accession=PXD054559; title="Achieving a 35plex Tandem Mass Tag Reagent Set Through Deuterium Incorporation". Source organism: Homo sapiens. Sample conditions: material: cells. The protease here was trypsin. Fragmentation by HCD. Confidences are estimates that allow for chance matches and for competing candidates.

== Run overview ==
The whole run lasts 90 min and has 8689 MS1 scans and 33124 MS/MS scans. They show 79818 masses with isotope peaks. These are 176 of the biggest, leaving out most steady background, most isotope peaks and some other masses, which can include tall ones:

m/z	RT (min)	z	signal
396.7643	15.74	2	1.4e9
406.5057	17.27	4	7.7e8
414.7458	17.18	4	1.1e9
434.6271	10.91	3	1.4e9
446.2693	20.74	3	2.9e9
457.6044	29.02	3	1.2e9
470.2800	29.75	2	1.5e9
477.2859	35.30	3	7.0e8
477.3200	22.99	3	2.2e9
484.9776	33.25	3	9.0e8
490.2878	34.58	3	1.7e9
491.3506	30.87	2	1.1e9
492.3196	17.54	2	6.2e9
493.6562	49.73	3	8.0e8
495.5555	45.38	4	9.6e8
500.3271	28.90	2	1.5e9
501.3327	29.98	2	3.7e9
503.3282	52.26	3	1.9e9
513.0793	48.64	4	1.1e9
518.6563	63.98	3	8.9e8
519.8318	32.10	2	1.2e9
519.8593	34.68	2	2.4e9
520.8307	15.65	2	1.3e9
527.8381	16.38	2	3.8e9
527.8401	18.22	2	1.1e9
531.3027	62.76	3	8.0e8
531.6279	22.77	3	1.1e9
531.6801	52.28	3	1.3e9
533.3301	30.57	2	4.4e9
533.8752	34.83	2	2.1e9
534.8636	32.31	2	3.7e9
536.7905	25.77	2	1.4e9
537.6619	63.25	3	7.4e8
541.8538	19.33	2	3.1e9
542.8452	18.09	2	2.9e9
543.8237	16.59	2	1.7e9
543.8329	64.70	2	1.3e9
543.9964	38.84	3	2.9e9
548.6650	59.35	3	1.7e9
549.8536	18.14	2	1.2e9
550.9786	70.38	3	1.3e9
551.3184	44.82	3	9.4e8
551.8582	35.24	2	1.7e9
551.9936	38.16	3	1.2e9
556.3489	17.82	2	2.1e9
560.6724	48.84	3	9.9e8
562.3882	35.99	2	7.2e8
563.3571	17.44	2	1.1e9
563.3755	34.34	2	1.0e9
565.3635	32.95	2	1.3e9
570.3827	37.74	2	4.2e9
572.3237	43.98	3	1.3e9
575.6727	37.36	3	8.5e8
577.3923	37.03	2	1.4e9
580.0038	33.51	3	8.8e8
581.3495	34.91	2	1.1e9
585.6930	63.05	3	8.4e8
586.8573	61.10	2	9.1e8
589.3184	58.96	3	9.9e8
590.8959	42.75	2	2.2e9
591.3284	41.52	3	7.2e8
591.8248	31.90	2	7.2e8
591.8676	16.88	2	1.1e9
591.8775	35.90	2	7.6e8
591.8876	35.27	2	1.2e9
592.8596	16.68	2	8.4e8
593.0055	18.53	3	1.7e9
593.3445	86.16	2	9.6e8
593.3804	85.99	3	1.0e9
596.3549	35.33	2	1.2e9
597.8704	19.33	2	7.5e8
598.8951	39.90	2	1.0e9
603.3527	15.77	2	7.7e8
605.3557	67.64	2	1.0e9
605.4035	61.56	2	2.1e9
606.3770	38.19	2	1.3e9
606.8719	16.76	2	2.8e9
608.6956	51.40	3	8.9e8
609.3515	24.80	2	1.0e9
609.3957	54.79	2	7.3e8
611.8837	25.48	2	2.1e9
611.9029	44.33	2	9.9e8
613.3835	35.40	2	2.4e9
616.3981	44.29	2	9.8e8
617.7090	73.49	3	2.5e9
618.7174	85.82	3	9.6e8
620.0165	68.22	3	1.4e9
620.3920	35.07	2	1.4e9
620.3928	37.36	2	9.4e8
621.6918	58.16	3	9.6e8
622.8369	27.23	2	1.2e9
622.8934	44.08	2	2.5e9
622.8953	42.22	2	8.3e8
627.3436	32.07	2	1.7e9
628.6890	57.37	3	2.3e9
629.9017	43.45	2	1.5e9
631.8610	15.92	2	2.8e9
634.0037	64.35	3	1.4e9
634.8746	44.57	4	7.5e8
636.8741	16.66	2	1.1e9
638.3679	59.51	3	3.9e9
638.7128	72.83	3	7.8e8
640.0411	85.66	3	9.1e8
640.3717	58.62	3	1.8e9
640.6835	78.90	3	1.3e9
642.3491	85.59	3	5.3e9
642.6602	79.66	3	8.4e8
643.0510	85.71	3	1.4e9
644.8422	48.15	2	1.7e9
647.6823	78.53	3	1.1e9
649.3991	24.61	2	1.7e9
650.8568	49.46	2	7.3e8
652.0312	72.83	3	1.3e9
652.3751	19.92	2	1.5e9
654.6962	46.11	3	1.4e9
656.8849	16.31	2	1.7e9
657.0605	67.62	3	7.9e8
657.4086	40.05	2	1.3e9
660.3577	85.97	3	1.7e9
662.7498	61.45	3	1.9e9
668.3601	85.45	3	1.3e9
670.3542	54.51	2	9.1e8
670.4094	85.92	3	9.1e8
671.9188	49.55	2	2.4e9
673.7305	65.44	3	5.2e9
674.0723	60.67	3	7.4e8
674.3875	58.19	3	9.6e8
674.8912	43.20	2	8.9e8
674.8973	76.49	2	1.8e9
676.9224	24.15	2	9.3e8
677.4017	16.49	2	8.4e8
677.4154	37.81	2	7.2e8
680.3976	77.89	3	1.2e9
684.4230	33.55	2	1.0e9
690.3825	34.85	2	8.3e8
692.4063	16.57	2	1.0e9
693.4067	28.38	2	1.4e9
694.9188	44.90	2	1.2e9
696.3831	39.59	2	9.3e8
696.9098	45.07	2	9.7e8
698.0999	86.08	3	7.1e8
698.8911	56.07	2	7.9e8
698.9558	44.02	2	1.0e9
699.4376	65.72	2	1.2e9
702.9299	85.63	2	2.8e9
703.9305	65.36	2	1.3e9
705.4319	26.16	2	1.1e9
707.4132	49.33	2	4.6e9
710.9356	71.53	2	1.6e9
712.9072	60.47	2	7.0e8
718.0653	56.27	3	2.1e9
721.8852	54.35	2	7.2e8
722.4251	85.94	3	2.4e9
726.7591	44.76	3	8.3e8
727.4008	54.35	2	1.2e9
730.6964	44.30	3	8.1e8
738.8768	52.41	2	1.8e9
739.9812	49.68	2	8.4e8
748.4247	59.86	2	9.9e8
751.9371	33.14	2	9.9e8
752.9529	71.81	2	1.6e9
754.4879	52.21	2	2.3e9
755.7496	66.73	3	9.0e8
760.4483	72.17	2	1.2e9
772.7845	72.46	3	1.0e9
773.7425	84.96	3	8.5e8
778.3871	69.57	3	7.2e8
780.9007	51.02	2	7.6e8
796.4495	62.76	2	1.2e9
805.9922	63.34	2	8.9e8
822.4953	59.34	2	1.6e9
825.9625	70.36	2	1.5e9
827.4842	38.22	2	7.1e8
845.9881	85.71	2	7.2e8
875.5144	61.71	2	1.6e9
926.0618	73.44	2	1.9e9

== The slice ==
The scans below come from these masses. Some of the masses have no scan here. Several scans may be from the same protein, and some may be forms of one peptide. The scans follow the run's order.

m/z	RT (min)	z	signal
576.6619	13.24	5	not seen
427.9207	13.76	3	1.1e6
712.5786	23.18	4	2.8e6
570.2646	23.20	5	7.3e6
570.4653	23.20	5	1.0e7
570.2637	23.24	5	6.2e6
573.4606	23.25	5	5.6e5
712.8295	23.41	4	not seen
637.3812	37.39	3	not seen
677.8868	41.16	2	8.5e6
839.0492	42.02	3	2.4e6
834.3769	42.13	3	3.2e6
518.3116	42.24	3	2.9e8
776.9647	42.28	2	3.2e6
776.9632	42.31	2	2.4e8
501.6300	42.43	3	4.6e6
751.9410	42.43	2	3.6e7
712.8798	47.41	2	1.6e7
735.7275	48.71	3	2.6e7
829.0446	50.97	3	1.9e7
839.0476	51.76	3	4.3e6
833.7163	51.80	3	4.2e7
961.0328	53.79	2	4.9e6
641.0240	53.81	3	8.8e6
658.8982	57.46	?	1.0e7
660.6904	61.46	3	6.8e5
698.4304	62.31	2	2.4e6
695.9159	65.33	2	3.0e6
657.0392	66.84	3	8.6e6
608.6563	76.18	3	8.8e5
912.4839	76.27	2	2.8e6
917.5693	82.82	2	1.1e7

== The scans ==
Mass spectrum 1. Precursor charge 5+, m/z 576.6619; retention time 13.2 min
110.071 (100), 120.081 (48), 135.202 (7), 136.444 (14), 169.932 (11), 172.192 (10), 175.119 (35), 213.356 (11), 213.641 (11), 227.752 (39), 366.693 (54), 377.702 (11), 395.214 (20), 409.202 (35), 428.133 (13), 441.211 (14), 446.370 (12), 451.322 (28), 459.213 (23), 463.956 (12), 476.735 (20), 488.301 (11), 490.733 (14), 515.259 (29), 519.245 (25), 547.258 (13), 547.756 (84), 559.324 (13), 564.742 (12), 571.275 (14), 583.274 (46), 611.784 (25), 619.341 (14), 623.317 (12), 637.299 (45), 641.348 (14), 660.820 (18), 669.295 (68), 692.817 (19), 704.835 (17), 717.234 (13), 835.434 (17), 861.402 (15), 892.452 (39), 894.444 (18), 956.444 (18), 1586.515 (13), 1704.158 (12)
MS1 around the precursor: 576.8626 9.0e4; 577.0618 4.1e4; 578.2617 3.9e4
Fragment ions: y1 (175.119), y3 (459.213), y8 (956.444), y9^2 (547.258), y12^2 (692.817), b4 (623.317), b6^2 (409.202), b7^2 (490.733), b8^2 (519.245), b9^2 (547.756), b10^2 (583.274), b11^2 (611.784), b12^2 (669.295), y3-CH4SO (395.214), y5-CH4SO (641.348), y7-CH4SO (835.434), y8-CH4SO (892.452), y9-CH4SO^2 (515.259), y12-CH4SO^2 (660.820), imm(H) (110.071), imm(F) (120.081)
Interpretation: (+304.21)-GM(+15.99)GGHGYGGAGDASSGFHGGHFVHM(+15.99)R
Confidence in the match: confident, 99%

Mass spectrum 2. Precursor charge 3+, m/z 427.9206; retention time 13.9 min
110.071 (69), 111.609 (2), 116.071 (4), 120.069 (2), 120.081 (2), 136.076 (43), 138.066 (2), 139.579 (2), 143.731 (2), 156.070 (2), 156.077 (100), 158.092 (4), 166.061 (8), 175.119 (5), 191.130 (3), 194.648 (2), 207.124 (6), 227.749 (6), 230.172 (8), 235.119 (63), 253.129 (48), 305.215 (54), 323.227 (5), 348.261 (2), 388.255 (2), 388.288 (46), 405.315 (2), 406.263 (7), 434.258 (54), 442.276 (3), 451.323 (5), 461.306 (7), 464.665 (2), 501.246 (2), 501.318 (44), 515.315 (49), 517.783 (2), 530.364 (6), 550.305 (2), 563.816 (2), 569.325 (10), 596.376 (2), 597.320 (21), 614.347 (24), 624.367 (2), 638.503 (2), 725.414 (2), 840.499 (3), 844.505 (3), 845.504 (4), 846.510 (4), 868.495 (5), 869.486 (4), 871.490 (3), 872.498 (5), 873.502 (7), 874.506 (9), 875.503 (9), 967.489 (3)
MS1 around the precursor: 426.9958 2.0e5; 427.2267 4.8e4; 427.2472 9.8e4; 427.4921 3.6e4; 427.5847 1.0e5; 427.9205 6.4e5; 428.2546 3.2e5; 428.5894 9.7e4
Fragment ions: no assignments
Interpretation: no peptide assigned

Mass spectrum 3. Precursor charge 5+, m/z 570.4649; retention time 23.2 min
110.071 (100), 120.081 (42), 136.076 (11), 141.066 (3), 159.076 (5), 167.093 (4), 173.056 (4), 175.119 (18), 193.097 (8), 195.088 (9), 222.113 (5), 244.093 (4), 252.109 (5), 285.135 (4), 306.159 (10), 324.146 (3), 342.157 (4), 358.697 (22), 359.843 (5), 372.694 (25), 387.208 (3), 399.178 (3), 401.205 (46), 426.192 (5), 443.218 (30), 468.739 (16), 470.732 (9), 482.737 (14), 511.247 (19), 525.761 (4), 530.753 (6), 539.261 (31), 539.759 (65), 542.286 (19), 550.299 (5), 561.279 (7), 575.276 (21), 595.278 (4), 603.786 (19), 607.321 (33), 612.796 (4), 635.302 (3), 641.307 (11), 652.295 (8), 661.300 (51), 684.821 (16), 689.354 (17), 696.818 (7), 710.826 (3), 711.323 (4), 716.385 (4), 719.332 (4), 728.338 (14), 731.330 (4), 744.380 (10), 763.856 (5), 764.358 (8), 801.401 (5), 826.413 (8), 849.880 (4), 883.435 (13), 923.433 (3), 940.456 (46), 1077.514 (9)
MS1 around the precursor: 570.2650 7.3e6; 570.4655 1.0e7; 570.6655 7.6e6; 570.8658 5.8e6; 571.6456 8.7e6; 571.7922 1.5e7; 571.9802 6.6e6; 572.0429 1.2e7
Fragment ions: y1 (175.119), y2 (306.159), y3 (443.218), y3^2 (222.113), y4 (542.286), y5 (689.354), y6 (826.413), y7 (883.435), y8 (940.456), y8^2 (470.732), y9 (1077.514), y9^2 (539.261), y9^3 (359.843), y10^2 (612.796), y11^2 (641.307), y12^2 (684.821), y13^2 (728.338), y14^2 (763.856), y16^2 (849.880), b3 (550.299), b4 (607.321), b5 (744.380), b5^2 (372.694), b6 (801.401), b6^2 (401.205), b7^2 (482.737), b8^2 (511.247), b9^2 (539.759), b10^2 (575.276), b11^2 (603.786), b12^2 (661.300), b13^2 (696.818), y3-NH3 (426.192), y8-NH3 (923.433), y13-H2O^2 (719.332), b9-H2O^2 (530.753), b12-H2O^2 (652.295), b14-H2O^2 (731.330), a5 (716.385), AS-H2O internal (141.066), AS internal (159.076), GH-CO internal (167.093), GD internal (173.056), GH internal (195.088), AGD internal (244.093), GGH internal (252.109), FH internal (285.135), GFH internal (342.157), GFHG internal (399.178), imm(H) (110.071), imm(F) (120.081), imm(Y) (136.076), y14^2 M+1 (764.358)
Interpretation: (+304.21)-GMGGHGYGGAGDASSGFHGGHFVHMR via the M+1 peak
Confidence in the match: confident, 99%

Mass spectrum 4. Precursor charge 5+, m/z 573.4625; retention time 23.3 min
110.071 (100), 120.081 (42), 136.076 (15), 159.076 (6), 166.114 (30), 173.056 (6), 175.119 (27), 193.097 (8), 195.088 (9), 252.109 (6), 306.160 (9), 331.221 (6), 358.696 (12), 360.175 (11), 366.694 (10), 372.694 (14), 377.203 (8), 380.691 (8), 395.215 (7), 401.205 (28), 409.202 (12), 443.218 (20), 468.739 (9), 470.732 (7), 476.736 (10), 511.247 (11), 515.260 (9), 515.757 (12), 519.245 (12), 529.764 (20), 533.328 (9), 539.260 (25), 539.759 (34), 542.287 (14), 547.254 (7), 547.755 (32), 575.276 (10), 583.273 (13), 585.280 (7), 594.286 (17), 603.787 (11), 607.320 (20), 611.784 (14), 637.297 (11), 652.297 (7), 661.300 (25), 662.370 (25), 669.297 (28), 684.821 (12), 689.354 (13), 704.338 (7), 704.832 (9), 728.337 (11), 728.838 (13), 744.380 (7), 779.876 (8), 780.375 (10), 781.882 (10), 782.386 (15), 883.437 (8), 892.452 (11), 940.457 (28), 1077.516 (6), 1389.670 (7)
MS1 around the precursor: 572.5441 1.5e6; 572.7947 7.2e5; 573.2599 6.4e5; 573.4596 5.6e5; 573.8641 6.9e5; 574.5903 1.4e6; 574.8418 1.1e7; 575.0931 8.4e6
Relative to scan 1, this peptide measures about 16.00 Da lighter. The peaks in common include that scan's b6^2, b8^2, b9^2, b10^2, b11^2, b12^2 and y1. Moved by the same mass, divided by the ion's charge: scan 1's y3 to 443.218, y8 to 940.457, y9^2 to 539.260, y12^2 to 684.821.
Fragment ions: y1 (175.119), y2 (306.160), y3 (443.218), y4 (542.287), y5 (689.354), y7 (883.437), y8 (940.457), y8^2 (470.732), y9 (1077.516), y9^2 (539.260), y12^2 (684.821), y13^2 (728.337), b5^2 (380.691), b6^2 (409.202), b8^2 (519.245), b9^2 (547.755), b10^2 (583.273), b11^2 (611.784), b12^2 (669.297), AS internal (159.076), GD internal (173.056), GH internal (195.088), GGH internal (252.109), imm(H) (110.071), imm(F) (120.081), imm(Y) (136.076), y9^2 M+1 (539.759), y13^2 M+1 (728.838)
Interpretation: (+304.21)-GM(+15.99)GGHGYGGAGDASSGFHGGHFVHMR
Confidence in the match: confident, 98%

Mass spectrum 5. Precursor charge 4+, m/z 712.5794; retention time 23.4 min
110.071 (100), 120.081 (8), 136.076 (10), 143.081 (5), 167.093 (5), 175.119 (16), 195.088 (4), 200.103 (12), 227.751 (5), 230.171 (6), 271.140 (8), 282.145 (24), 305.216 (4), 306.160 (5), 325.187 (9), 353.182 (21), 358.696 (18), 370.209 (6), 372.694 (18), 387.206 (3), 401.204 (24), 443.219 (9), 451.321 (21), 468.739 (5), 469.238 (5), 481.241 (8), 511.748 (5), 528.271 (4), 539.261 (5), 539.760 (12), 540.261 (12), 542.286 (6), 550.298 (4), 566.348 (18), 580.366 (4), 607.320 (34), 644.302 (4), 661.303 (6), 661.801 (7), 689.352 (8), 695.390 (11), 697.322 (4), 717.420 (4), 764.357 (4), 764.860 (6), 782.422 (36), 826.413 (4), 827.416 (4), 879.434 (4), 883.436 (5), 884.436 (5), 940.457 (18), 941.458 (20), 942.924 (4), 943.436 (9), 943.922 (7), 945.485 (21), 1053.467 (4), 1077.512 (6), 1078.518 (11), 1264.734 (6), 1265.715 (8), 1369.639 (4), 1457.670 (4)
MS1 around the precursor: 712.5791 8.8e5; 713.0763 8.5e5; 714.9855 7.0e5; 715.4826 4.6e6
Against scan 4, the neutral mass is about 15.99 Da lighter. Shared peaks include that scan's y2, y3, y4, y5, y7, y8, y9 and y9^2. Moved by the same mass, divided by the ion's charge: scan 4's b5^2 to 372.694, b6^2 to 401.204, b9^2 to 539.760, b12^2 to 661.303.
Fragment ions: y1 (175.119), y2 (306.160), y3 (443.219), y4 (542.286), y5 (689.352), y6 (826.413), y7 (883.436), y8 (940.457), y9 (1077.512), y9^2 (539.261), b3 (550.298), b4 (607.320), b5^2 (372.694), b6^2 (401.204), b9^2 (539.760), b12^2 (661.303), GH-CO internal (167.093), GH internal (195.088), imm(H) (110.071), imm(F) (120.081), imm(Y) (136.076), tag ion (305.216), b9^2 M+1 (540.261), b12^2 M+1 (661.801), y6 M+1 (827.416), y8 M+1 (941.458)
Interpretation: (+304.21)-GMGGHGYGGAGDASSGFHGGHFVHMR
Confidence in the match: confident, 99%

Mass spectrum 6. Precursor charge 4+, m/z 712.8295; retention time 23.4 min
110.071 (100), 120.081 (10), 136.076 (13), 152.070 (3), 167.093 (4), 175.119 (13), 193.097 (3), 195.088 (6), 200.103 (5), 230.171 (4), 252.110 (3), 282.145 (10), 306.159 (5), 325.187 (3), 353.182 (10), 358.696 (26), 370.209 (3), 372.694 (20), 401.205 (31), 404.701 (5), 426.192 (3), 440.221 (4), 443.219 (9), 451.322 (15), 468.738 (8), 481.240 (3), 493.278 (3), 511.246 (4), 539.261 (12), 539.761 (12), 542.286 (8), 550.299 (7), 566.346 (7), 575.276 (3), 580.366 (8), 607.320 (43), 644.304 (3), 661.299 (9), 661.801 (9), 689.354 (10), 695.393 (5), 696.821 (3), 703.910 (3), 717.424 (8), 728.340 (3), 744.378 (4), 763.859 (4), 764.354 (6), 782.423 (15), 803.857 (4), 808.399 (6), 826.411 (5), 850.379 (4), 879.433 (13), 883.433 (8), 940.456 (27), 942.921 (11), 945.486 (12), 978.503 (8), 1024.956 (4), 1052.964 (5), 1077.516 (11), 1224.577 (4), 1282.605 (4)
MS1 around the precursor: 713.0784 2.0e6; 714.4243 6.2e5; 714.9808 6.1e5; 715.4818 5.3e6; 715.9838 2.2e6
Fragment ions: y1 (175.119), y2 (306.159), y3 (443.219), y4 (542.286), y5 (689.354), y6 (826.411), y7 (883.433), y8 (940.456), y9 (1077.516), y9^2 (539.261), y10 (1224.577), y13^2 (728.340), y14^2 (763.859), b2 (493.278), b3 (550.299), b4 (607.320), b5 (744.378), b5^2 (372.694), b6^2 (401.205), b8^2 (511.246), b9^2 (539.761), b10^2 (575.276), b12^2 (661.299), b13^2 (696.821), y3-NH3 (426.192), GH-CO internal (167.093), GH internal (195.088), GGH internal (252.110), imm(H) (110.071), imm(F) (120.081), imm(Y) (136.076), b12^2 M+1 (661.801), y14^2 M+1 (764.354)
Interpretation: (+304.21)-GMGGHGYGGAGDASSGFHGGHFVHMR via the M+1 peak
Confidence in the match: confident, 99%

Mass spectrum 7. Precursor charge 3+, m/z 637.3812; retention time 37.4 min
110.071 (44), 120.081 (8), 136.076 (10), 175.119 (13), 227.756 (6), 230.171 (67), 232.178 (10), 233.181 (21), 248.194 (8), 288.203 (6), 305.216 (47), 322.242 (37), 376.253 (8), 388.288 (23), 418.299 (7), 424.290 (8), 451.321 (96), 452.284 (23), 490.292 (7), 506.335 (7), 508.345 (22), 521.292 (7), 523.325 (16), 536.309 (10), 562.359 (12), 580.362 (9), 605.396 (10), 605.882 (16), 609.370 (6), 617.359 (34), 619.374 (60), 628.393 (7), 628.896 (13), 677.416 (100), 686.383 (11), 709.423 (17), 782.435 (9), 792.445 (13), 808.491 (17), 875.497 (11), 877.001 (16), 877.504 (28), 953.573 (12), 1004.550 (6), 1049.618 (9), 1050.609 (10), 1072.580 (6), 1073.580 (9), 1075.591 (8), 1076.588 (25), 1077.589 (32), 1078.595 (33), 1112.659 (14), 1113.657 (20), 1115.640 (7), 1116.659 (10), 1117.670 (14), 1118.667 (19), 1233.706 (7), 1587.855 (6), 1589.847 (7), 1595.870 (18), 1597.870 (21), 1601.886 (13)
Fragment ions: y1 (451.321), y2 (580.362), y3 (677.416), y4 (792.445), b1 (452.284), b2 (523.325), b3 (686.383), b5 (1233.706), b5^2 (617.359), y2-H2O (562.359), a1 (424.290), AYK(+304.21)D internal (782.435), imm(F) (120.081), imm(Y) (136.076), tag ion (305.216)
Interpretation: (+304.21)-FAYK(+304.21)DPEK(+304.21)
Confidence in the match: confident, 99%

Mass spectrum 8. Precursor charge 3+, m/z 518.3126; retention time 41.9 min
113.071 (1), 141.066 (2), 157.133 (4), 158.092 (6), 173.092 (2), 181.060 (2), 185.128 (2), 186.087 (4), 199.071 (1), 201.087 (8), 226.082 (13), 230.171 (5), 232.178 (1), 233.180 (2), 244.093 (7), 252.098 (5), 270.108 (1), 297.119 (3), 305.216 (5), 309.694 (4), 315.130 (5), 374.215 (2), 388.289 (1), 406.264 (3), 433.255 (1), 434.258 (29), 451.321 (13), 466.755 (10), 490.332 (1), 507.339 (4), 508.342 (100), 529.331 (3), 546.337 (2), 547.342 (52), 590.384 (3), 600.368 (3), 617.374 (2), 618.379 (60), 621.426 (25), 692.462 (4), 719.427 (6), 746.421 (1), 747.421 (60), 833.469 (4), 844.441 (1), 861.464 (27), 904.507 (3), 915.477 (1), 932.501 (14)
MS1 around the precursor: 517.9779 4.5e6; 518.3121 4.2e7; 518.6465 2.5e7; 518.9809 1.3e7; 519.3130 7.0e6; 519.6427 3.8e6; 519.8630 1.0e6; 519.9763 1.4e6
Fragment ions: y1 (451.321), y2 (508.342), y3 (621.426), y4 (692.462), b1 (434.258), b2 (547.342), b3 (618.379), b4 (747.421), b5 (861.464), b6 (932.501), y2-H2O (490.332), b2-H2O (529.331), b3-H2O (600.368), b5-NH3 (844.441), b6-NH3 (915.477), a1 (406.264), a3 (590.384), a4 (719.427), a5 (833.469), a6 (904.507), IA-CO internal (157.133), NA-CO internal (158.092), AE-CO internal (173.092), IA internal (185.128), NA internal (186.087), AE internal (201.087), EN-H2O internal (226.082), EN internal (244.093), AEN-H2O internal (297.119), AEN internal (315.130), tag ion (305.216)
Interpretation: (+304.21)-EIAENALGK(+304.21)
Confidence in the match: confident, 99%

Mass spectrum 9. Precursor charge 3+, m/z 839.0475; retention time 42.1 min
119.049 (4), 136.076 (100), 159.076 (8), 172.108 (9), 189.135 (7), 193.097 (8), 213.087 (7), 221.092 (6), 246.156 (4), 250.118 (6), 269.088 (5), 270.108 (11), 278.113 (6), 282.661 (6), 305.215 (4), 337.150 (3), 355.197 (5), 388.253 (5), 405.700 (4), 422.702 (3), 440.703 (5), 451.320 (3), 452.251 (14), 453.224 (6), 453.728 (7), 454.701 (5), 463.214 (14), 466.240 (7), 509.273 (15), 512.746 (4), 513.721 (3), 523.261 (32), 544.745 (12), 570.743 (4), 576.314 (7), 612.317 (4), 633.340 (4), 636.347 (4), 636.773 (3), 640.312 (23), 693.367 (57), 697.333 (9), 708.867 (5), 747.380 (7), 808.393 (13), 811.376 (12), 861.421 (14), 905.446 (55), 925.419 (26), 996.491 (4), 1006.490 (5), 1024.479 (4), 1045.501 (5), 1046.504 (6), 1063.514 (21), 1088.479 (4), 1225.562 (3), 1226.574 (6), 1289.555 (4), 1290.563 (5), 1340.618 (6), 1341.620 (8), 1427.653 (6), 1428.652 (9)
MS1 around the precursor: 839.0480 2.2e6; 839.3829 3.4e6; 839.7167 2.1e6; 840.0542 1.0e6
Fragment ions: y1 (189.135), y2 (246.156), y4 (466.240), y5 (523.261), y6 (636.347), y7 (693.367), y8 (808.393), y9 (905.446), y9^2 (453.224), y10 (1006.490), y11 (1063.514), y12 (1226.574), y14 (1340.618), y15 (1427.653), b1 (452.251), b2 (509.273), b3 (640.312), b4 (697.333), b5 (811.376), b6 (925.419), b7 (1088.479), b10 (1289.555), y1-NH3 (172.108), y11-H2O (1045.501), b3-CH4SO (576.314), b5-CH4SO (747.380), b6-CH4SO (861.421), b7-CH4SO (1024.479), b10-CH4SO (1225.562), a3 (612.317), GT internal (159.076), GY-CO internal (193.097), PD internal (213.087), GY internal (221.092), NY-CO internal (250.118), PDG internal (270.108), NY internal (278.113), imm(Y) (136.076), tag ion (305.215), y9^2 M+1 (453.728), y11-H2O M+1 (1046.504), b10 M+1 (1290.563), y14 M+1 (1341.620), y15 M+1 (1428.652)
Interpretation: (+304.21)-M(+15.99)GMGNNYSGGYGTPDGLGGYGR(+14.02)
Confidence in the match: probable, 90%

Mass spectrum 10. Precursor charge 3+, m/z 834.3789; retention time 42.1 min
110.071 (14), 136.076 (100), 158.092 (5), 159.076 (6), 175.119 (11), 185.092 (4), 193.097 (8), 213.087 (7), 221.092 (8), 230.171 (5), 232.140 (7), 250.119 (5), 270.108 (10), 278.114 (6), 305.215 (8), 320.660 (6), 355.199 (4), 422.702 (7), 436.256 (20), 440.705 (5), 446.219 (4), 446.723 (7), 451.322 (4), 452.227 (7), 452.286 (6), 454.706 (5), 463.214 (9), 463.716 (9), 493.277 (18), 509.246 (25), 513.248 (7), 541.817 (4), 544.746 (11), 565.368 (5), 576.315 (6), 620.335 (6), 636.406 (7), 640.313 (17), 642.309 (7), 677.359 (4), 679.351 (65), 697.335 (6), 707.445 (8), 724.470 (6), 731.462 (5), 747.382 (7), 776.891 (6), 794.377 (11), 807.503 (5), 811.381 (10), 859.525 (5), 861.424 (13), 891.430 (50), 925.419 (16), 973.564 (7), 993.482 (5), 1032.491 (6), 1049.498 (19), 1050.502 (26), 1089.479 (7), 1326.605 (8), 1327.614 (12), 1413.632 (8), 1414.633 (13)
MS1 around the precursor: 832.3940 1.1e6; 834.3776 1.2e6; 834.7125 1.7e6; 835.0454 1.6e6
Against scan 9, this peptide measures about 14.01 Da lighter. The peaks in common include that scan's b3, b4, b5 and b6. Shifted by that mass: scan 9's y4 to 452.227, y5 to 509.246, y7 to 679.351, y8 to 794.377, y9 to 891.430.
Fragment ions: y1 (175.119), y2 (232.140), y4 (452.227), y5 (509.246), y7 (679.351), y8 (794.377), y9 (891.430), y9^2 (446.219), y11 (1049.498), y14 (1326.605), y15 (1413.632), b1 (436.256), b2 (493.277), b3 (640.313), b4 (697.335), b5 (811.381), b6 (925.419), y1-NH3 (158.092), b3-CH4SO (576.315), b5-CH4SO (747.382), b6-CH4SO (861.424), GT internal (159.076), PD-CO internal (185.092), GY-CO internal (193.097), PD internal (213.087), GY internal (221.092), NY-CO internal (250.119), PDG internal (270.108), NY internal (278.114), imm(Y) (136.076), tag ion (305.215), y14 M+1 (1327.614), y15 M+1 (1414.633)
Interpretation: (+304.21)-MGM(+15.99)GNNYSGGYGTPDGLGGYGR
Confidence in the match: confident, 99%

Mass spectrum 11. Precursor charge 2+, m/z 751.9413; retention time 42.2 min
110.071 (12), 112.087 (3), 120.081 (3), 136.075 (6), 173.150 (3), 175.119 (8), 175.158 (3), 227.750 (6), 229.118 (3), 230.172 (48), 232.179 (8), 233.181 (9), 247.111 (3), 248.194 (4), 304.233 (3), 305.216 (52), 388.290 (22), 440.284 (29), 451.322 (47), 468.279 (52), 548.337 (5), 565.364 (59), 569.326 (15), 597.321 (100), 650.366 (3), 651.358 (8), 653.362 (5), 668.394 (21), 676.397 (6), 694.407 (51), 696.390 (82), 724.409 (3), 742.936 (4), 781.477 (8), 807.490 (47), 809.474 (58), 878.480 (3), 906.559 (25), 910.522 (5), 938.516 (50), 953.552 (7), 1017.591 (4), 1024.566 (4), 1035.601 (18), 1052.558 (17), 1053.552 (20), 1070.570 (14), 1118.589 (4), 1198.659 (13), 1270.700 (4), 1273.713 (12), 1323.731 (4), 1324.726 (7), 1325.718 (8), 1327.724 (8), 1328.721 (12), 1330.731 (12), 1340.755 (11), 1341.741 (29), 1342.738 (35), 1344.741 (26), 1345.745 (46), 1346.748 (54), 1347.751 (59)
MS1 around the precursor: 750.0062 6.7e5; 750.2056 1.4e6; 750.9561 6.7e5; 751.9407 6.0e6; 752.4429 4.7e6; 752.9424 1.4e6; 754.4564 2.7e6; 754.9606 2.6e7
Fragment ions: y1 (451.322), y2 (565.364), y3 (694.407), y4 (807.490), y5 (906.559), y6 (1035.601), b1 (468.279), b2 (597.321), b3 (696.390), b4 (809.474), b5 (938.516), b6 (1052.558), y2-NH3 (548.337), y3-H2O (676.397), y6-H2O (1017.591), a1 (440.284), a2 (569.326), a3 (668.394), a4 (781.477), a5 (910.522), a6 (1024.566), prec-H2O^2 (742.936), EV internal (229.118), imm(Y) (136.075), tag ion (305.216), b6 M+1 (1053.552)
Interpretation: (+304.21)-YEVLENK(+304.21)
Confidence in the match: confident, 99%

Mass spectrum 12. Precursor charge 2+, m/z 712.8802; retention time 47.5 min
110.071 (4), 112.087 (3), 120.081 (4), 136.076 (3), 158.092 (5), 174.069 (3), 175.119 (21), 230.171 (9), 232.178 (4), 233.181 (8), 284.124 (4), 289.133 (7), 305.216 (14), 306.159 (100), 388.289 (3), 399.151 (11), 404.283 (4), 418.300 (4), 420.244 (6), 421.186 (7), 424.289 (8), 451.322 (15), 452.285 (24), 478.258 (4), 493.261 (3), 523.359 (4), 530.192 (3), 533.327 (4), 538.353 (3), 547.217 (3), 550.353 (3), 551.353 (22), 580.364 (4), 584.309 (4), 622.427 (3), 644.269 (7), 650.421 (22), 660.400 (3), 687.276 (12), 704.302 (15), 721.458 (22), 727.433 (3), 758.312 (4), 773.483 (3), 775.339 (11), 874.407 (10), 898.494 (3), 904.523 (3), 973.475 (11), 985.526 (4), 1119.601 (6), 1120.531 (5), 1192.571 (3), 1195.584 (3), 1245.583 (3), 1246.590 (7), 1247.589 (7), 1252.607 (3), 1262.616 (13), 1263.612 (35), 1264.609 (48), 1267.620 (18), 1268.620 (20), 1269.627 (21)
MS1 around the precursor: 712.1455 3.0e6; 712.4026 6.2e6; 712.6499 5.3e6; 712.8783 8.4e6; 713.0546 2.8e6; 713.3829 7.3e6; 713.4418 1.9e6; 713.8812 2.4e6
Fragment ions: y1 (175.119), y2 (306.159), y3 (421.186), y6 (704.302), y7 (775.339), y8 (874.407), y9 (973.475), b1 (452.285), b2 (551.353), b3 (650.421), b4 (721.458), b8 (1119.601), y1-NH3 (158.092), y2-NH3 (289.133), y6-NH3 (687.276), y7-NH3 (758.312), a1 (424.289), a2 (523.359), a3 (622.427), PGE internal (284.124), PGED internal (399.151), PGEDM internal (530.192), imm(R-NH3) (112.087), imm(F) (120.081), tag ion (305.216)
Interpretation: (+304.21)-FVVAPGEDMR
Confidence in the match: confident, 99%

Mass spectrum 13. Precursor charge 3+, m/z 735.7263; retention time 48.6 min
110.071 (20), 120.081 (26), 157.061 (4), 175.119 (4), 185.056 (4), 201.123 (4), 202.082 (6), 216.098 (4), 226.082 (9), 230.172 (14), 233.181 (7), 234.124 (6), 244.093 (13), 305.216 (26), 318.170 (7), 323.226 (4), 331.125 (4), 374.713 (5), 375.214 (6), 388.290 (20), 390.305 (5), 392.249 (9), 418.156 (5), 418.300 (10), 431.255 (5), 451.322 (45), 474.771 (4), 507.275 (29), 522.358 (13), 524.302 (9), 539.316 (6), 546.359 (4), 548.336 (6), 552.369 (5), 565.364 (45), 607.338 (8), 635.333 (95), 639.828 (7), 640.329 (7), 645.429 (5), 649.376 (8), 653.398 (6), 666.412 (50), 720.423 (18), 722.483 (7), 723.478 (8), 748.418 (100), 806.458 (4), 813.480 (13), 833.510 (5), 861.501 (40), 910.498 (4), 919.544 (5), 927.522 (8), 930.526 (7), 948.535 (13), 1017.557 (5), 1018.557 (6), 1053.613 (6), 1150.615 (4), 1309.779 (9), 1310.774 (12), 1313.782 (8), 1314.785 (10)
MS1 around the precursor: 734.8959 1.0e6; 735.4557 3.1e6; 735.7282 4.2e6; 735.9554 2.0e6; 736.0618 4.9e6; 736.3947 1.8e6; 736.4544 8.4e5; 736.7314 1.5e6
Fragment ions: y1 (451.322), y2 (565.364), y3 (666.412), y4 (813.480), y5 (927.522), b1 (392.249), b2 (507.275), b3 (635.333), b4 (748.418), b5 (861.501), b6 (948.535), y2-NH3 (548.336), y5-NH3 (910.498), b6-H2O (930.526), b7-H2O (1017.557), a3 (607.338), a4 (720.423), a5 (833.510), LS internal (201.123), SN internal (202.082), TN internal (216.098), DQ internal (244.093), SNE internal (331.125), SSNE internal (418.156), imm(F) (120.081), tag ion (305.216), b7-H2O M+1 (1018.557)
Interpretation: (+304.21)-SDQLLSSNENFTNK(+304.21)
Confidence in the match: confident, 99%

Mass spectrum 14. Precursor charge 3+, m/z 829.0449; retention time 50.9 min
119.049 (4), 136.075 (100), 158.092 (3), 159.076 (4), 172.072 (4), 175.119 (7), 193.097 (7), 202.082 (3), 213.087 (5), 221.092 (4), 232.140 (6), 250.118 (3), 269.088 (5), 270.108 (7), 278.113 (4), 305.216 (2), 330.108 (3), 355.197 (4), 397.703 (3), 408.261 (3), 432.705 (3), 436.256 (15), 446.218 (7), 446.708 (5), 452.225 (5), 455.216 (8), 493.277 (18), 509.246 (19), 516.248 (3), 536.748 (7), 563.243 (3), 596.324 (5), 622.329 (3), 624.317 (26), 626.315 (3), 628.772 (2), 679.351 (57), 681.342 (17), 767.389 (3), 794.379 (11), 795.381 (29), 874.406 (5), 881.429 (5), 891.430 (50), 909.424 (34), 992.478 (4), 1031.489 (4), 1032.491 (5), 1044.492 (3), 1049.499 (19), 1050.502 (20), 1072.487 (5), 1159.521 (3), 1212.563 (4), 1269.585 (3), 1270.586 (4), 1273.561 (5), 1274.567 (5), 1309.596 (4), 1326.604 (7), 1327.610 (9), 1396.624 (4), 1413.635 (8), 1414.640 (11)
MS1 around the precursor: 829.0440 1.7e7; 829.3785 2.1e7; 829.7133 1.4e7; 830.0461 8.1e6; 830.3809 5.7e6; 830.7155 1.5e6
Compared with scan 10, the neutral mass is about 16.00 Da lighter. Recurring here: scan 10's y5, y7, y8, y9, y9^2, y11, y14 and y15. Moved by the same mass: that scan's b3 to 624.317, b4 to 681.342, b5 to 795.381, b6 to 909.424.
Fragment ions: y1 (175.119), y2 (232.140), y4 (452.225), y5 (509.246), y6 (622.329), y7 (679.351), y8 (794.379), y9 (891.430), y9^2 (446.218), y10 (992.478), y11 (1049.499), y12 (1212.563), y13 (1269.585), y14 (1326.604), y15 (1413.635), b1 (436.256), b2 (493.277), b3 (624.317), b4 (681.342), b5 (795.381), b6 (909.424), b7 (1072.487), b8 (1159.521), b10 (1273.561), y1-NH3 (158.092), y9-NH3 (874.406), y11-H2O (1031.489), y11-H2O^2 (516.248), y15-NH3 (1396.624), a1 (408.261), a3 (596.324), a5 (767.389), a6 (881.429), a7 (1044.492), GT internal (159.076), GN internal (172.072), GY-CO internal (193.097), SGG internal (202.082), PD internal (213.087), GY internal (221.092), NY-CO internal (250.118), PDG internal (270.108), NY internal (278.113), imm(Y) (136.075), tag ion (305.216), y11-H2O M+1 (1032.491), y11 M+1 (1050.502), y13 M+1 (1270.586), b10 M+1 (1274.567), y14 M+1 (1327.610), y15 M+1 (1414.640)
Interpretation: (+304.21)-MGMGNNYSGGYGTPDGLGGYGR
Confidence in the match: confident, 99%

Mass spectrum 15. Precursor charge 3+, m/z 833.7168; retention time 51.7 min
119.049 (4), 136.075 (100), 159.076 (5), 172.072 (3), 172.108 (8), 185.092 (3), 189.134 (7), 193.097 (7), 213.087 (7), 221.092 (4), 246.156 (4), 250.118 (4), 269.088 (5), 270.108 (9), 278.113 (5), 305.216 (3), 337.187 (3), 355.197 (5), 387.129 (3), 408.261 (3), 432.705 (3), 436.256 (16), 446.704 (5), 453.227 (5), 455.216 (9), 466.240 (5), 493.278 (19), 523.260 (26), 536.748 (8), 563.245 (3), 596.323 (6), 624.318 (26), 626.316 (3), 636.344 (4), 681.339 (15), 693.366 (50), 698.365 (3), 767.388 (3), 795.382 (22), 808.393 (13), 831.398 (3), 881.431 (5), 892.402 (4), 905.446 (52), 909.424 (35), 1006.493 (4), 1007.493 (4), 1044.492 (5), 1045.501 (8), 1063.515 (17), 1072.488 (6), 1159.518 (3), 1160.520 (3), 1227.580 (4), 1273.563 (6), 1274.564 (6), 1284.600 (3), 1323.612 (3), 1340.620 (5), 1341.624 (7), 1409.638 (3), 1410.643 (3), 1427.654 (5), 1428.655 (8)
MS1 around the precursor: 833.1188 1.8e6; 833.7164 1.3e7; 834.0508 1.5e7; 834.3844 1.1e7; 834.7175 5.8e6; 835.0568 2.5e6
Compared with scan 14, the neutral mass is about 14.02 Da heavier. The peaks in common include scan 14's b2, b3, b4, b5, b6, b7, b8 and b10. Moved by the same mass: that scan's y1 to 189.134, y2 to 246.156, y4 to 466.240, y5 to 523.260, y6 to 636.344.
Fragment ions: y1 (189.134), y2 (246.156), y4 (466.240), y5 (523.260), y6 (636.344), y7 (693.366), y8 (808.393), y9 (905.446), y9^2 (453.227), y10 (1006.493), y11 (1063.515), y14 (1340.620), y15 (1427.654), b1 (436.256), b2 (493.278), b3 (624.318), b4 (681.339), b5 (795.382), b6 (909.424), b7 (1072.488), b8 (1159.518), b10 (1273.563), y1-NH3 (172.108), y11-H2O (1045.501), y15-H2O (1409.638), b6-NH3 (892.402), a1 (408.261), a3 (596.323), a5 (767.388), a6 (881.431), a7 (1044.492), GT internal (159.076), GN internal (172.072), PD-CO internal (185.092), GY-CO internal (193.097), PD internal (213.087), GY internal (221.092), NY-CO internal (250.118), PDG internal (270.108), NY internal (278.113), imm(Y) (136.075), tag ion (305.216), y10 M+1 (1007.493), b8 M+1 (1160.520), b10 M+1 (1274.564), y14 M+1 (1341.624), y15-H2O M+1 (1410.643)
Interpretation: (+304.21)-MGMGNNYSGGYGTPDGLGGYGR(+14.02)
Confidence in the match: probable, 90%

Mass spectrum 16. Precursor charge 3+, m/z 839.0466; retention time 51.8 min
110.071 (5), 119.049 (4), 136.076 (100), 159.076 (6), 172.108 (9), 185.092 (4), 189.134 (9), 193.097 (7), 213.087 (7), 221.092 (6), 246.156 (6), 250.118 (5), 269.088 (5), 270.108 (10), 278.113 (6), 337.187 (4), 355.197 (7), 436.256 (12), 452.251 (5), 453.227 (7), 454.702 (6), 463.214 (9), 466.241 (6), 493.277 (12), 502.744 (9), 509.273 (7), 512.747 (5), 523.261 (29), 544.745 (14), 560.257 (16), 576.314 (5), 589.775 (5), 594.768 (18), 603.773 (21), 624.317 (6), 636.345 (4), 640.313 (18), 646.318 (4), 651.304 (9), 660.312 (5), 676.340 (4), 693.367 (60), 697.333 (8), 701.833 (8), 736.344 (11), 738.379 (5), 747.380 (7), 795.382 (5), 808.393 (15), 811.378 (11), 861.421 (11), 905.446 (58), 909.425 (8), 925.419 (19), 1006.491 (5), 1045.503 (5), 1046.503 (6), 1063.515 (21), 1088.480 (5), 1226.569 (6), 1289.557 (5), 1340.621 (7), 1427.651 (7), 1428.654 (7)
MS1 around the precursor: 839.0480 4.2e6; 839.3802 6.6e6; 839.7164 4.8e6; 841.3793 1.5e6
The same precursor as scan 9, but 10 min later. A modification may sit on another residue here, which would move the fragments between the two sites. Recurring here: scan 9's y8, y9, y9^2, y10, y11, y12, y14 and y15.
Fragment ions: y1 (189.134), y2 (246.156), y4 (466.241), y5 (523.261), y6 (636.345), y7 (693.367), y8 (808.393), y9 (905.446), y9^2 (453.227), y10 (1006.491), y11 (1063.515), y12 (1226.569), y14 (1340.621), y15 (1427.651), b1 (436.256), b2 (493.277), b3 (640.313), b4 (697.333), b5 (811.378), b6 (925.419), b7 (1088.480), b10 (1289.557), y1-NH3 (172.108), y7-NH3 (676.340), y11-H2O (1045.503), b3-CH4SO (576.314), b5-CH4SO (747.380), b6-CH4SO (861.421), GT internal (159.076), PD-CO internal (185.092), GY-CO internal (193.097), PD internal (213.087), GY internal (221.092), NY-CO internal (250.118), PDG internal (270.108), NY internal (278.113), imm(Y) (136.076), y11-H2O M+1 (1046.503), y15 M+1 (1428.654)
Interpretation: (+304.21)-MGM(+15.99)GNNYSGGYGTPDGLGGYGR(+14.02)
Confidence in the match: likely, 80%
Alternative assignments: (+304.21)-M(+15.99)GMGNNYSGGYGTPDGLGGYGR(+14.02), unlikely, 10%
Positional isomers that this scan does not fully resolve.

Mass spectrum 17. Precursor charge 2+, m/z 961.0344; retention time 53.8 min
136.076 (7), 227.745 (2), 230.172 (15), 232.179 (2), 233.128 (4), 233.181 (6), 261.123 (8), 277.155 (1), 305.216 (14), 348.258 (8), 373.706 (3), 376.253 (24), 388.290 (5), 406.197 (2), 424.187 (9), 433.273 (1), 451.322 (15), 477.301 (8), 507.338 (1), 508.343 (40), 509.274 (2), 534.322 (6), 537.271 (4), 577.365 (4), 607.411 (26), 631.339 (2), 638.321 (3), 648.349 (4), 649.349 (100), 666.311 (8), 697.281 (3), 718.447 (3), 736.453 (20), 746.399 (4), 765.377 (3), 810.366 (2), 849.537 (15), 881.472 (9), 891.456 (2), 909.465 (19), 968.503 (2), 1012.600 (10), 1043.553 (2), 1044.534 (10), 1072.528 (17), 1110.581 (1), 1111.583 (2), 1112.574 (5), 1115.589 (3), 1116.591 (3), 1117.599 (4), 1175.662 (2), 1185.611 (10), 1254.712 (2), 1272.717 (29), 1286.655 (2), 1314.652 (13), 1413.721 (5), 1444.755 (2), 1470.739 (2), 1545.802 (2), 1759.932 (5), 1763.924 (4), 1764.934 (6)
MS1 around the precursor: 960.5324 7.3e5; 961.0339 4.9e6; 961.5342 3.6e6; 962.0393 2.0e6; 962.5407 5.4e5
Fragment ions: y1 (451.322), y2 (508.343), y3 (607.411), y4 (736.453), y5 (849.537), y6 (1012.600), y7 (1175.662), y8 (1272.717), y10 (1444.755), y11 (1545.802), b1 (376.253), b2 (477.301), b3 (534.322), b4 (649.349), b5 (746.399), b6 (909.465), b7 (1072.528), b8 (1185.611), b9 (1314.652), b10 (1413.721), b11 (1470.739), y4-H2O (718.447), y8-H2O (1254.712), b4-H2O (631.339), b6-H2O (891.456), a1 (348.258), a6 (881.472), a7 (1044.534), a9 (1286.655), PY-CO internal (233.128), PY internal (261.123), YL internal (277.155), YLE internal (406.197), PYY internal (424.187), PYYL internal (537.271), PYYLE internal (666.311), imm(Y) (136.076), tag ion (305.216)
Interpretation: (+304.21)-ATGDPYYLEVGK(+304.21)
Confidence in the match: confident, 99%

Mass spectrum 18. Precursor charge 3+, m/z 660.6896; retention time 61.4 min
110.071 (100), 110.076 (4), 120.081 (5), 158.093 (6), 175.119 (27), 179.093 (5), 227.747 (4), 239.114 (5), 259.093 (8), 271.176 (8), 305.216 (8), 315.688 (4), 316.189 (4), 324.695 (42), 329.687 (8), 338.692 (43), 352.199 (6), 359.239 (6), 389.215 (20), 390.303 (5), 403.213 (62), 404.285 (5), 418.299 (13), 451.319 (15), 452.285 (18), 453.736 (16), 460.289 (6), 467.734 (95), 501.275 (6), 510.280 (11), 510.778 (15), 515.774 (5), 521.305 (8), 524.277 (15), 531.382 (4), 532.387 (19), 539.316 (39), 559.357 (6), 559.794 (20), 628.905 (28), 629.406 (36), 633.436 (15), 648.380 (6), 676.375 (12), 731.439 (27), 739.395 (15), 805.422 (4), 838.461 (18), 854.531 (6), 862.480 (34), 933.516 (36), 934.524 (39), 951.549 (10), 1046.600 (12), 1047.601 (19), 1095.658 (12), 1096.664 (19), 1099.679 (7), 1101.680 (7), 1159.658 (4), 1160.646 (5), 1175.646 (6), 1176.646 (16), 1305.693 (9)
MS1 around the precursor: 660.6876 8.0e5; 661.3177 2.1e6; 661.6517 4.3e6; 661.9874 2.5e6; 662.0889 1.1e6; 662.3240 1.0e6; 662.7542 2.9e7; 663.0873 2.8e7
Fragment ions: y1 (175.119), y3 (359.239), y4 (460.289), y5 (559.357), y7 (731.439), y8 (862.480), y9 (933.516), y10 (1046.600), y11 (1175.646), b1 (452.285), b2 (539.316), b3 (676.375), b3^2 (338.692), b4 (805.422), b4^2 (403.213), b5^2 (467.734), b6^2 (524.277), b7^2 (559.794), y1-NH3 (158.093), y2-NH3 (271.176), b2-H2O (521.305), b3-H2O^2 (329.687), a3 (648.380), EE internal (259.093), imm(H) (110.071), imm(F) (120.081), tag ion (305.216), y9 M+1 (934.524)
Interpretation: (+304.21)-FSHEEIAMATVTALR
Confidence in the match: confident, 99%

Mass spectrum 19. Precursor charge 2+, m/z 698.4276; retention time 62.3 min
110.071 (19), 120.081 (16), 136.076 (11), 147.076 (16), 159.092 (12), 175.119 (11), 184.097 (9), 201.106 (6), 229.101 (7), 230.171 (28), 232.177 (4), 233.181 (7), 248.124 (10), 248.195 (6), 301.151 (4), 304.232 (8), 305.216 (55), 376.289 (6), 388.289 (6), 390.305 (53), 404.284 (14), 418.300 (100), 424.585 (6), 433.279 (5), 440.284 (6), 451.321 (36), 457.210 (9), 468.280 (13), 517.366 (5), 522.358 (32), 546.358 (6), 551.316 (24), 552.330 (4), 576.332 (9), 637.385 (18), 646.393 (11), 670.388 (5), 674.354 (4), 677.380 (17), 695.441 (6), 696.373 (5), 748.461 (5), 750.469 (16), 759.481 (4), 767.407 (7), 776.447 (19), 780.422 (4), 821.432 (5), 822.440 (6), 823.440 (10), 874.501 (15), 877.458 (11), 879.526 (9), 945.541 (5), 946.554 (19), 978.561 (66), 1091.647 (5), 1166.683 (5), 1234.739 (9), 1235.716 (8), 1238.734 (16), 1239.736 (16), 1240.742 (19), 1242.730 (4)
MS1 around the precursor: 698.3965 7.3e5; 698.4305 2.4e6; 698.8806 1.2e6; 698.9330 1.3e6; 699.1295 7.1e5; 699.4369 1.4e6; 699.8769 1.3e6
Fragment ions: y1 (451.321), y2 (522.358), y3 (637.385), y4 (750.469), y6 (978.561), b1 (418.300), b3 (646.393), b4 (759.481), b5 (874.501), b6 (945.541), a1 (390.305), PMLD internal (457.210), tag ion (305.216)
Interpretation: (+304.21)-LPMLDAK(+304.21)
Confidence in the match: confident, 99%

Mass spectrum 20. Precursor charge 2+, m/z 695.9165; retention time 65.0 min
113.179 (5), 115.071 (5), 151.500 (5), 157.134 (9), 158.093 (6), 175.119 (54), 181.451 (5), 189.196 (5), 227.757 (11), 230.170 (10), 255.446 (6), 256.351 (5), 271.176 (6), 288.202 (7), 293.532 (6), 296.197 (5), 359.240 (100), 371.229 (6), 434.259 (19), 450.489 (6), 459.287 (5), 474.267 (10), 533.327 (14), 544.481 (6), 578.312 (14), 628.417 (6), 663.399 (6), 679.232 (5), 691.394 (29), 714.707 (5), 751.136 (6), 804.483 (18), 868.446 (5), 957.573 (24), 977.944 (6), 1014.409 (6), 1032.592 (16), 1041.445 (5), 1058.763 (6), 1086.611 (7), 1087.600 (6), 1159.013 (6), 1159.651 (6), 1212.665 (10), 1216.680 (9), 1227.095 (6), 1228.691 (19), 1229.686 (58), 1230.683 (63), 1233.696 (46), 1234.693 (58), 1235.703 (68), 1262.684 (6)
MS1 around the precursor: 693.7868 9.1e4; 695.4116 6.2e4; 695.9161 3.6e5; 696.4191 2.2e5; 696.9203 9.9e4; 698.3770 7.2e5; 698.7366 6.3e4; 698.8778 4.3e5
Fragment ions: y1 (175.119), y2 (288.202), y3 (359.240), y4 (474.267), y9 (957.573), b1 (434.259), b3 (578.312), b4 (691.394), b5 (804.483), b7 (1032.592), y1-NH3 (158.093), y2-NH3 (271.176), a4 (663.399), GSII internal (371.229)
Interpretation: (+304.21)-EGSIILDAIR
Confidence in the match: confident, 99%

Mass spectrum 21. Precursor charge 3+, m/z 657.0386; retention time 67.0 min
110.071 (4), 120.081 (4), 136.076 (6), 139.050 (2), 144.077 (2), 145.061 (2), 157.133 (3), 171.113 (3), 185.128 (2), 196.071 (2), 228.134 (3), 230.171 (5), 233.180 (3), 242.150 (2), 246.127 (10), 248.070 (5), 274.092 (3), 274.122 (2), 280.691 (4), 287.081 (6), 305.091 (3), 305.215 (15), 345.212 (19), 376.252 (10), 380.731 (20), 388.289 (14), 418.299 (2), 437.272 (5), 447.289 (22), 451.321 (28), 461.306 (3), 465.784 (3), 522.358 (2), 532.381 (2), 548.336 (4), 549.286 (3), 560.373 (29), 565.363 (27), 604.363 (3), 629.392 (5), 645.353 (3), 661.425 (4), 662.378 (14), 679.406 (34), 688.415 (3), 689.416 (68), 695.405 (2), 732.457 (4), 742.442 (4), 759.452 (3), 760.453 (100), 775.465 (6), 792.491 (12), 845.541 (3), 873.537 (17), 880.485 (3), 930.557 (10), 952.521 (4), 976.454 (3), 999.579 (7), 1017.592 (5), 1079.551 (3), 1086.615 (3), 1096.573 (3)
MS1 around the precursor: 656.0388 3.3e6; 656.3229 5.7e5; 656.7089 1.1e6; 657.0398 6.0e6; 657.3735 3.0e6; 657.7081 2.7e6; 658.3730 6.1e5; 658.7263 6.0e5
Fragment ions: y1 (451.321), y2 (565.363), y3 (679.406), y4 (792.491), y5 (952.521), y7 (1096.573), b1 (376.252), b2 (447.289), b3 (560.373), b4 (689.416), b5 (760.453), b6 (873.537), b7 (930.557), b8 (1017.592), y2-NH3 (548.336), y3-NH3 (662.378), y4-NH3 (775.465), y7-NH3 (1079.551), b5-H2O (742.442), b8-H2O (999.579), a3 (532.381), a4 (661.425), a5 (732.457), a6 (845.541), GS internal (145.061), AL-CO internal (157.133), LG internal (171.113), AL internal (185.128), LN internal (228.134), ALG internal (242.150), C(+57.02)L-CO internal (246.127), SC(+57.02) internal (248.070), C(+57.02)L internal (274.122), GSC(+57.02)-H2O internal (287.081), GSC(+57.02) internal (305.091), tag ion (305.215)
Interpretation: (+304.21)-AALEALGSC(+57.02)LNNK(+304.21)
Confidence in the match: confident, 99%

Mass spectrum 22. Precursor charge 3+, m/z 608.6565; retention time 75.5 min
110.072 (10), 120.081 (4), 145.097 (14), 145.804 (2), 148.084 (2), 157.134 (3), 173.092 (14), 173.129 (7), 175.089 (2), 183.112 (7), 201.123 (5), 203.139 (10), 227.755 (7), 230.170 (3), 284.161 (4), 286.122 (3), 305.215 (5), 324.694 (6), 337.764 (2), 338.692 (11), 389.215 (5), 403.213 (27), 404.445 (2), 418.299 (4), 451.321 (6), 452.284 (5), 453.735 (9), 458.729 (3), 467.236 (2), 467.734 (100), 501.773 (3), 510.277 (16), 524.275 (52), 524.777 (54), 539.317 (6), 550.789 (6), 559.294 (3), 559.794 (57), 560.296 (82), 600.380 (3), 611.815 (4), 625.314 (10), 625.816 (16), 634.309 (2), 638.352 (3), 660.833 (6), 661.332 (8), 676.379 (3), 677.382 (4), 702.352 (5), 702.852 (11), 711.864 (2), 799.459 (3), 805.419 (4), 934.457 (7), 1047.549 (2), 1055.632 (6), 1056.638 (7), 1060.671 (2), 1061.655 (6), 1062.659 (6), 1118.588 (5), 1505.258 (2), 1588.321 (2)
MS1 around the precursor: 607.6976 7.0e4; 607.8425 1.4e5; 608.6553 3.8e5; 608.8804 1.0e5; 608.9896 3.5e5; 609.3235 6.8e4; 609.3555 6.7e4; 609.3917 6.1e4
Compared with scan 18, the neutral mass is about 156.10 Da lighter. Recurring here: scan 18's b2, b3, b3^2, b4, b4^2, b5^2, b6^2 and b7^2. Moved by the same mass: scan 18's y3 to 203.139 (y2 here).
Fragment ions: y2 (203.139), b1 (452.284), b2 (539.317), b3 (676.379), b3^2 (338.692), b4 (805.419), b4^2 (403.213), b5 (934.457), b5^2 (467.734), b6 (1047.549), b6^2 (524.275), b7 (1118.588), b7^2 (559.794), b8^2 (625.314), b9^2 (660.833), b5-H2O^2 (458.729), b7-H2O^2 (550.789), b10-H2O^2 (702.352), AT-CO internal (145.097), AT internal (173.092), TV-CO internal (173.129), TV-H2O internal (183.112), TV internal (201.123), imm(H) (110.072), imm(F) (120.081), tag ion (305.215), b6^2 M+1 (524.777), b9^2 M+1 (661.332)
Interpretation: (+304.21)-FSHEEIAMATVTAL
Confidence in the match: confident, 99%

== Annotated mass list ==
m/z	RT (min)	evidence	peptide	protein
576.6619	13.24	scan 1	(+304.21)-GM(+15.99)GGHGYGGAGDASSGFHGGHFVHM(+15.99)R	HNRNPH3
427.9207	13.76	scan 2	not assigned	-
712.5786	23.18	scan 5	(+304.21)-GMGGHGYGGAGDASSGFHGGHFVHMR	HNRNPH3
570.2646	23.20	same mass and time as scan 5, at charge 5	(+304.21)-GMGGHGYGGAGDASSGFHGGHFVHMR	HNRNPH3
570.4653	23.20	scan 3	(+304.21)-GMGGHGYGGAGDASSGFHGGHFVHMR via the M+1 peak	HNRNPH3
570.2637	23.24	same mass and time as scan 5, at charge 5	(+304.21)-GMGGHGYGGAGDASSGFHGGHFVHMR	HNRNPH3
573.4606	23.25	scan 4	(+304.21)-GM(+15.99)GGHGYGGAGDASSGFHGGHFVHMR	HNRNPH3
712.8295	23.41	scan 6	(+304.21)-GMGGHGYGGAGDASSGFHGGHFVHMR via the M+1 peak	HNRNPH3
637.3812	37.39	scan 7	(+304.21)-FAYK(+304.21)DPEK(+304.21)	SMC2
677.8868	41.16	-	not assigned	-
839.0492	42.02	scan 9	(+304.21)-M(+15.99)GMGNNYSGGYGTPDGLGGYGR(+14.02)	HNRNPH3
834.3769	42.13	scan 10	(+304.21)-MGM(+15.99)GNNYSGGYGTPDGLGGYGR	HNRNPH3
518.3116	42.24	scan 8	(+304.21)-EIAENALGK(+304.21)	HNRNPH3
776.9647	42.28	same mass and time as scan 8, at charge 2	(+304.21)-EIAENALGK(+304.21)	HNRNPH3
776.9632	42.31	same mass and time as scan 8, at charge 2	(+304.21)-EIAENALGK(+304.21)	HNRNPH3
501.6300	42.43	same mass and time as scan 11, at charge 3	(+304.21)-YEVLENK(+304.21)	SMC2
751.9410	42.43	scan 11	(+304.21)-YEVLENK(+304.21)	SMC2
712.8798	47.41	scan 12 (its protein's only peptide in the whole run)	(+304.21)-FVVAPGEDMR	TMT1B (rests on one peptide)
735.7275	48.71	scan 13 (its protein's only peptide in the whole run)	(+304.21)-SDQLLSSNENFTNK(+304.21)	TRIP11 (rests on one peptide)
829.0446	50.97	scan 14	(+304.21)-MGMGNNYSGGYGTPDGLGGYGR	HNRNPH3
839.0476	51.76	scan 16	(+304.21)-MGM(+15.99)GNNYSGGYGTPDGLGGYGR(+14.02) (site uncertain)	HNRNPH3
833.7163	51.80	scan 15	(+304.21)-MGMGNNYSGGYGTPDGLGGYGR(+14.02)	HNRNPH3
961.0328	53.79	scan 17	(+304.21)-ATGDPYYLEVGK(+304.21)	EDEM3
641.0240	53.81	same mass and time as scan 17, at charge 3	(+304.21)-ATGDPYYLEVGK(+304.21)	EDEM3
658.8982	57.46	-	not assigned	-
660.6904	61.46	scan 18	(+304.21)-FSHEEIAMATVTALR	ALDOA
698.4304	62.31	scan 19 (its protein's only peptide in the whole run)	(+304.21)-LPMLDAK(+304.21)	CEP85L (rests on one peptide)
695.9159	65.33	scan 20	(+304.21)-EGSIILDAIR	EDEM3
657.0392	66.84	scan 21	(+304.21)-AALEALGSC(+57.02)LNNK(+304.21)	SHMT2
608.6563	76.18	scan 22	(+304.21)-FSHEEIAMATVTAL	ALDOA
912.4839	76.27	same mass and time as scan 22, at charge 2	(+304.21)-FSHEEIAMATVTAL	ALDOA
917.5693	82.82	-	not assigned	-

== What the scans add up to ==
- Scans 1, 3, 4, 5, 6, 8, 9, 10, 14, 15 and 16: 3 peptides of Heterogeneous nuclear ribonucleoprotein H3 (HNRNPH3, P31942). These scans cover residues 68-76, 175-200 and 302-323 of its 346 residues.
- Scans 7 and 11: 2 peptides of Structural maintenance of chromosomes protein 2 (SMC2, O95347). These scans cover residues 508-515 and 773-779 of its 1197 residues.
- Scans 17 and 20: 2 peptides of ER degradation-enhancing alpha-mannosidase-like protein 3 (EDEM3, Q9BZQ6). These scans cover residues 416-427 and 771-780 of its 932 residues.
- Scans 18 and 22: 2 peptides of Fructose-bisphosphate aldolase A (ALDOA, P04075). These scans cover residues 244-258 of its 364 residues.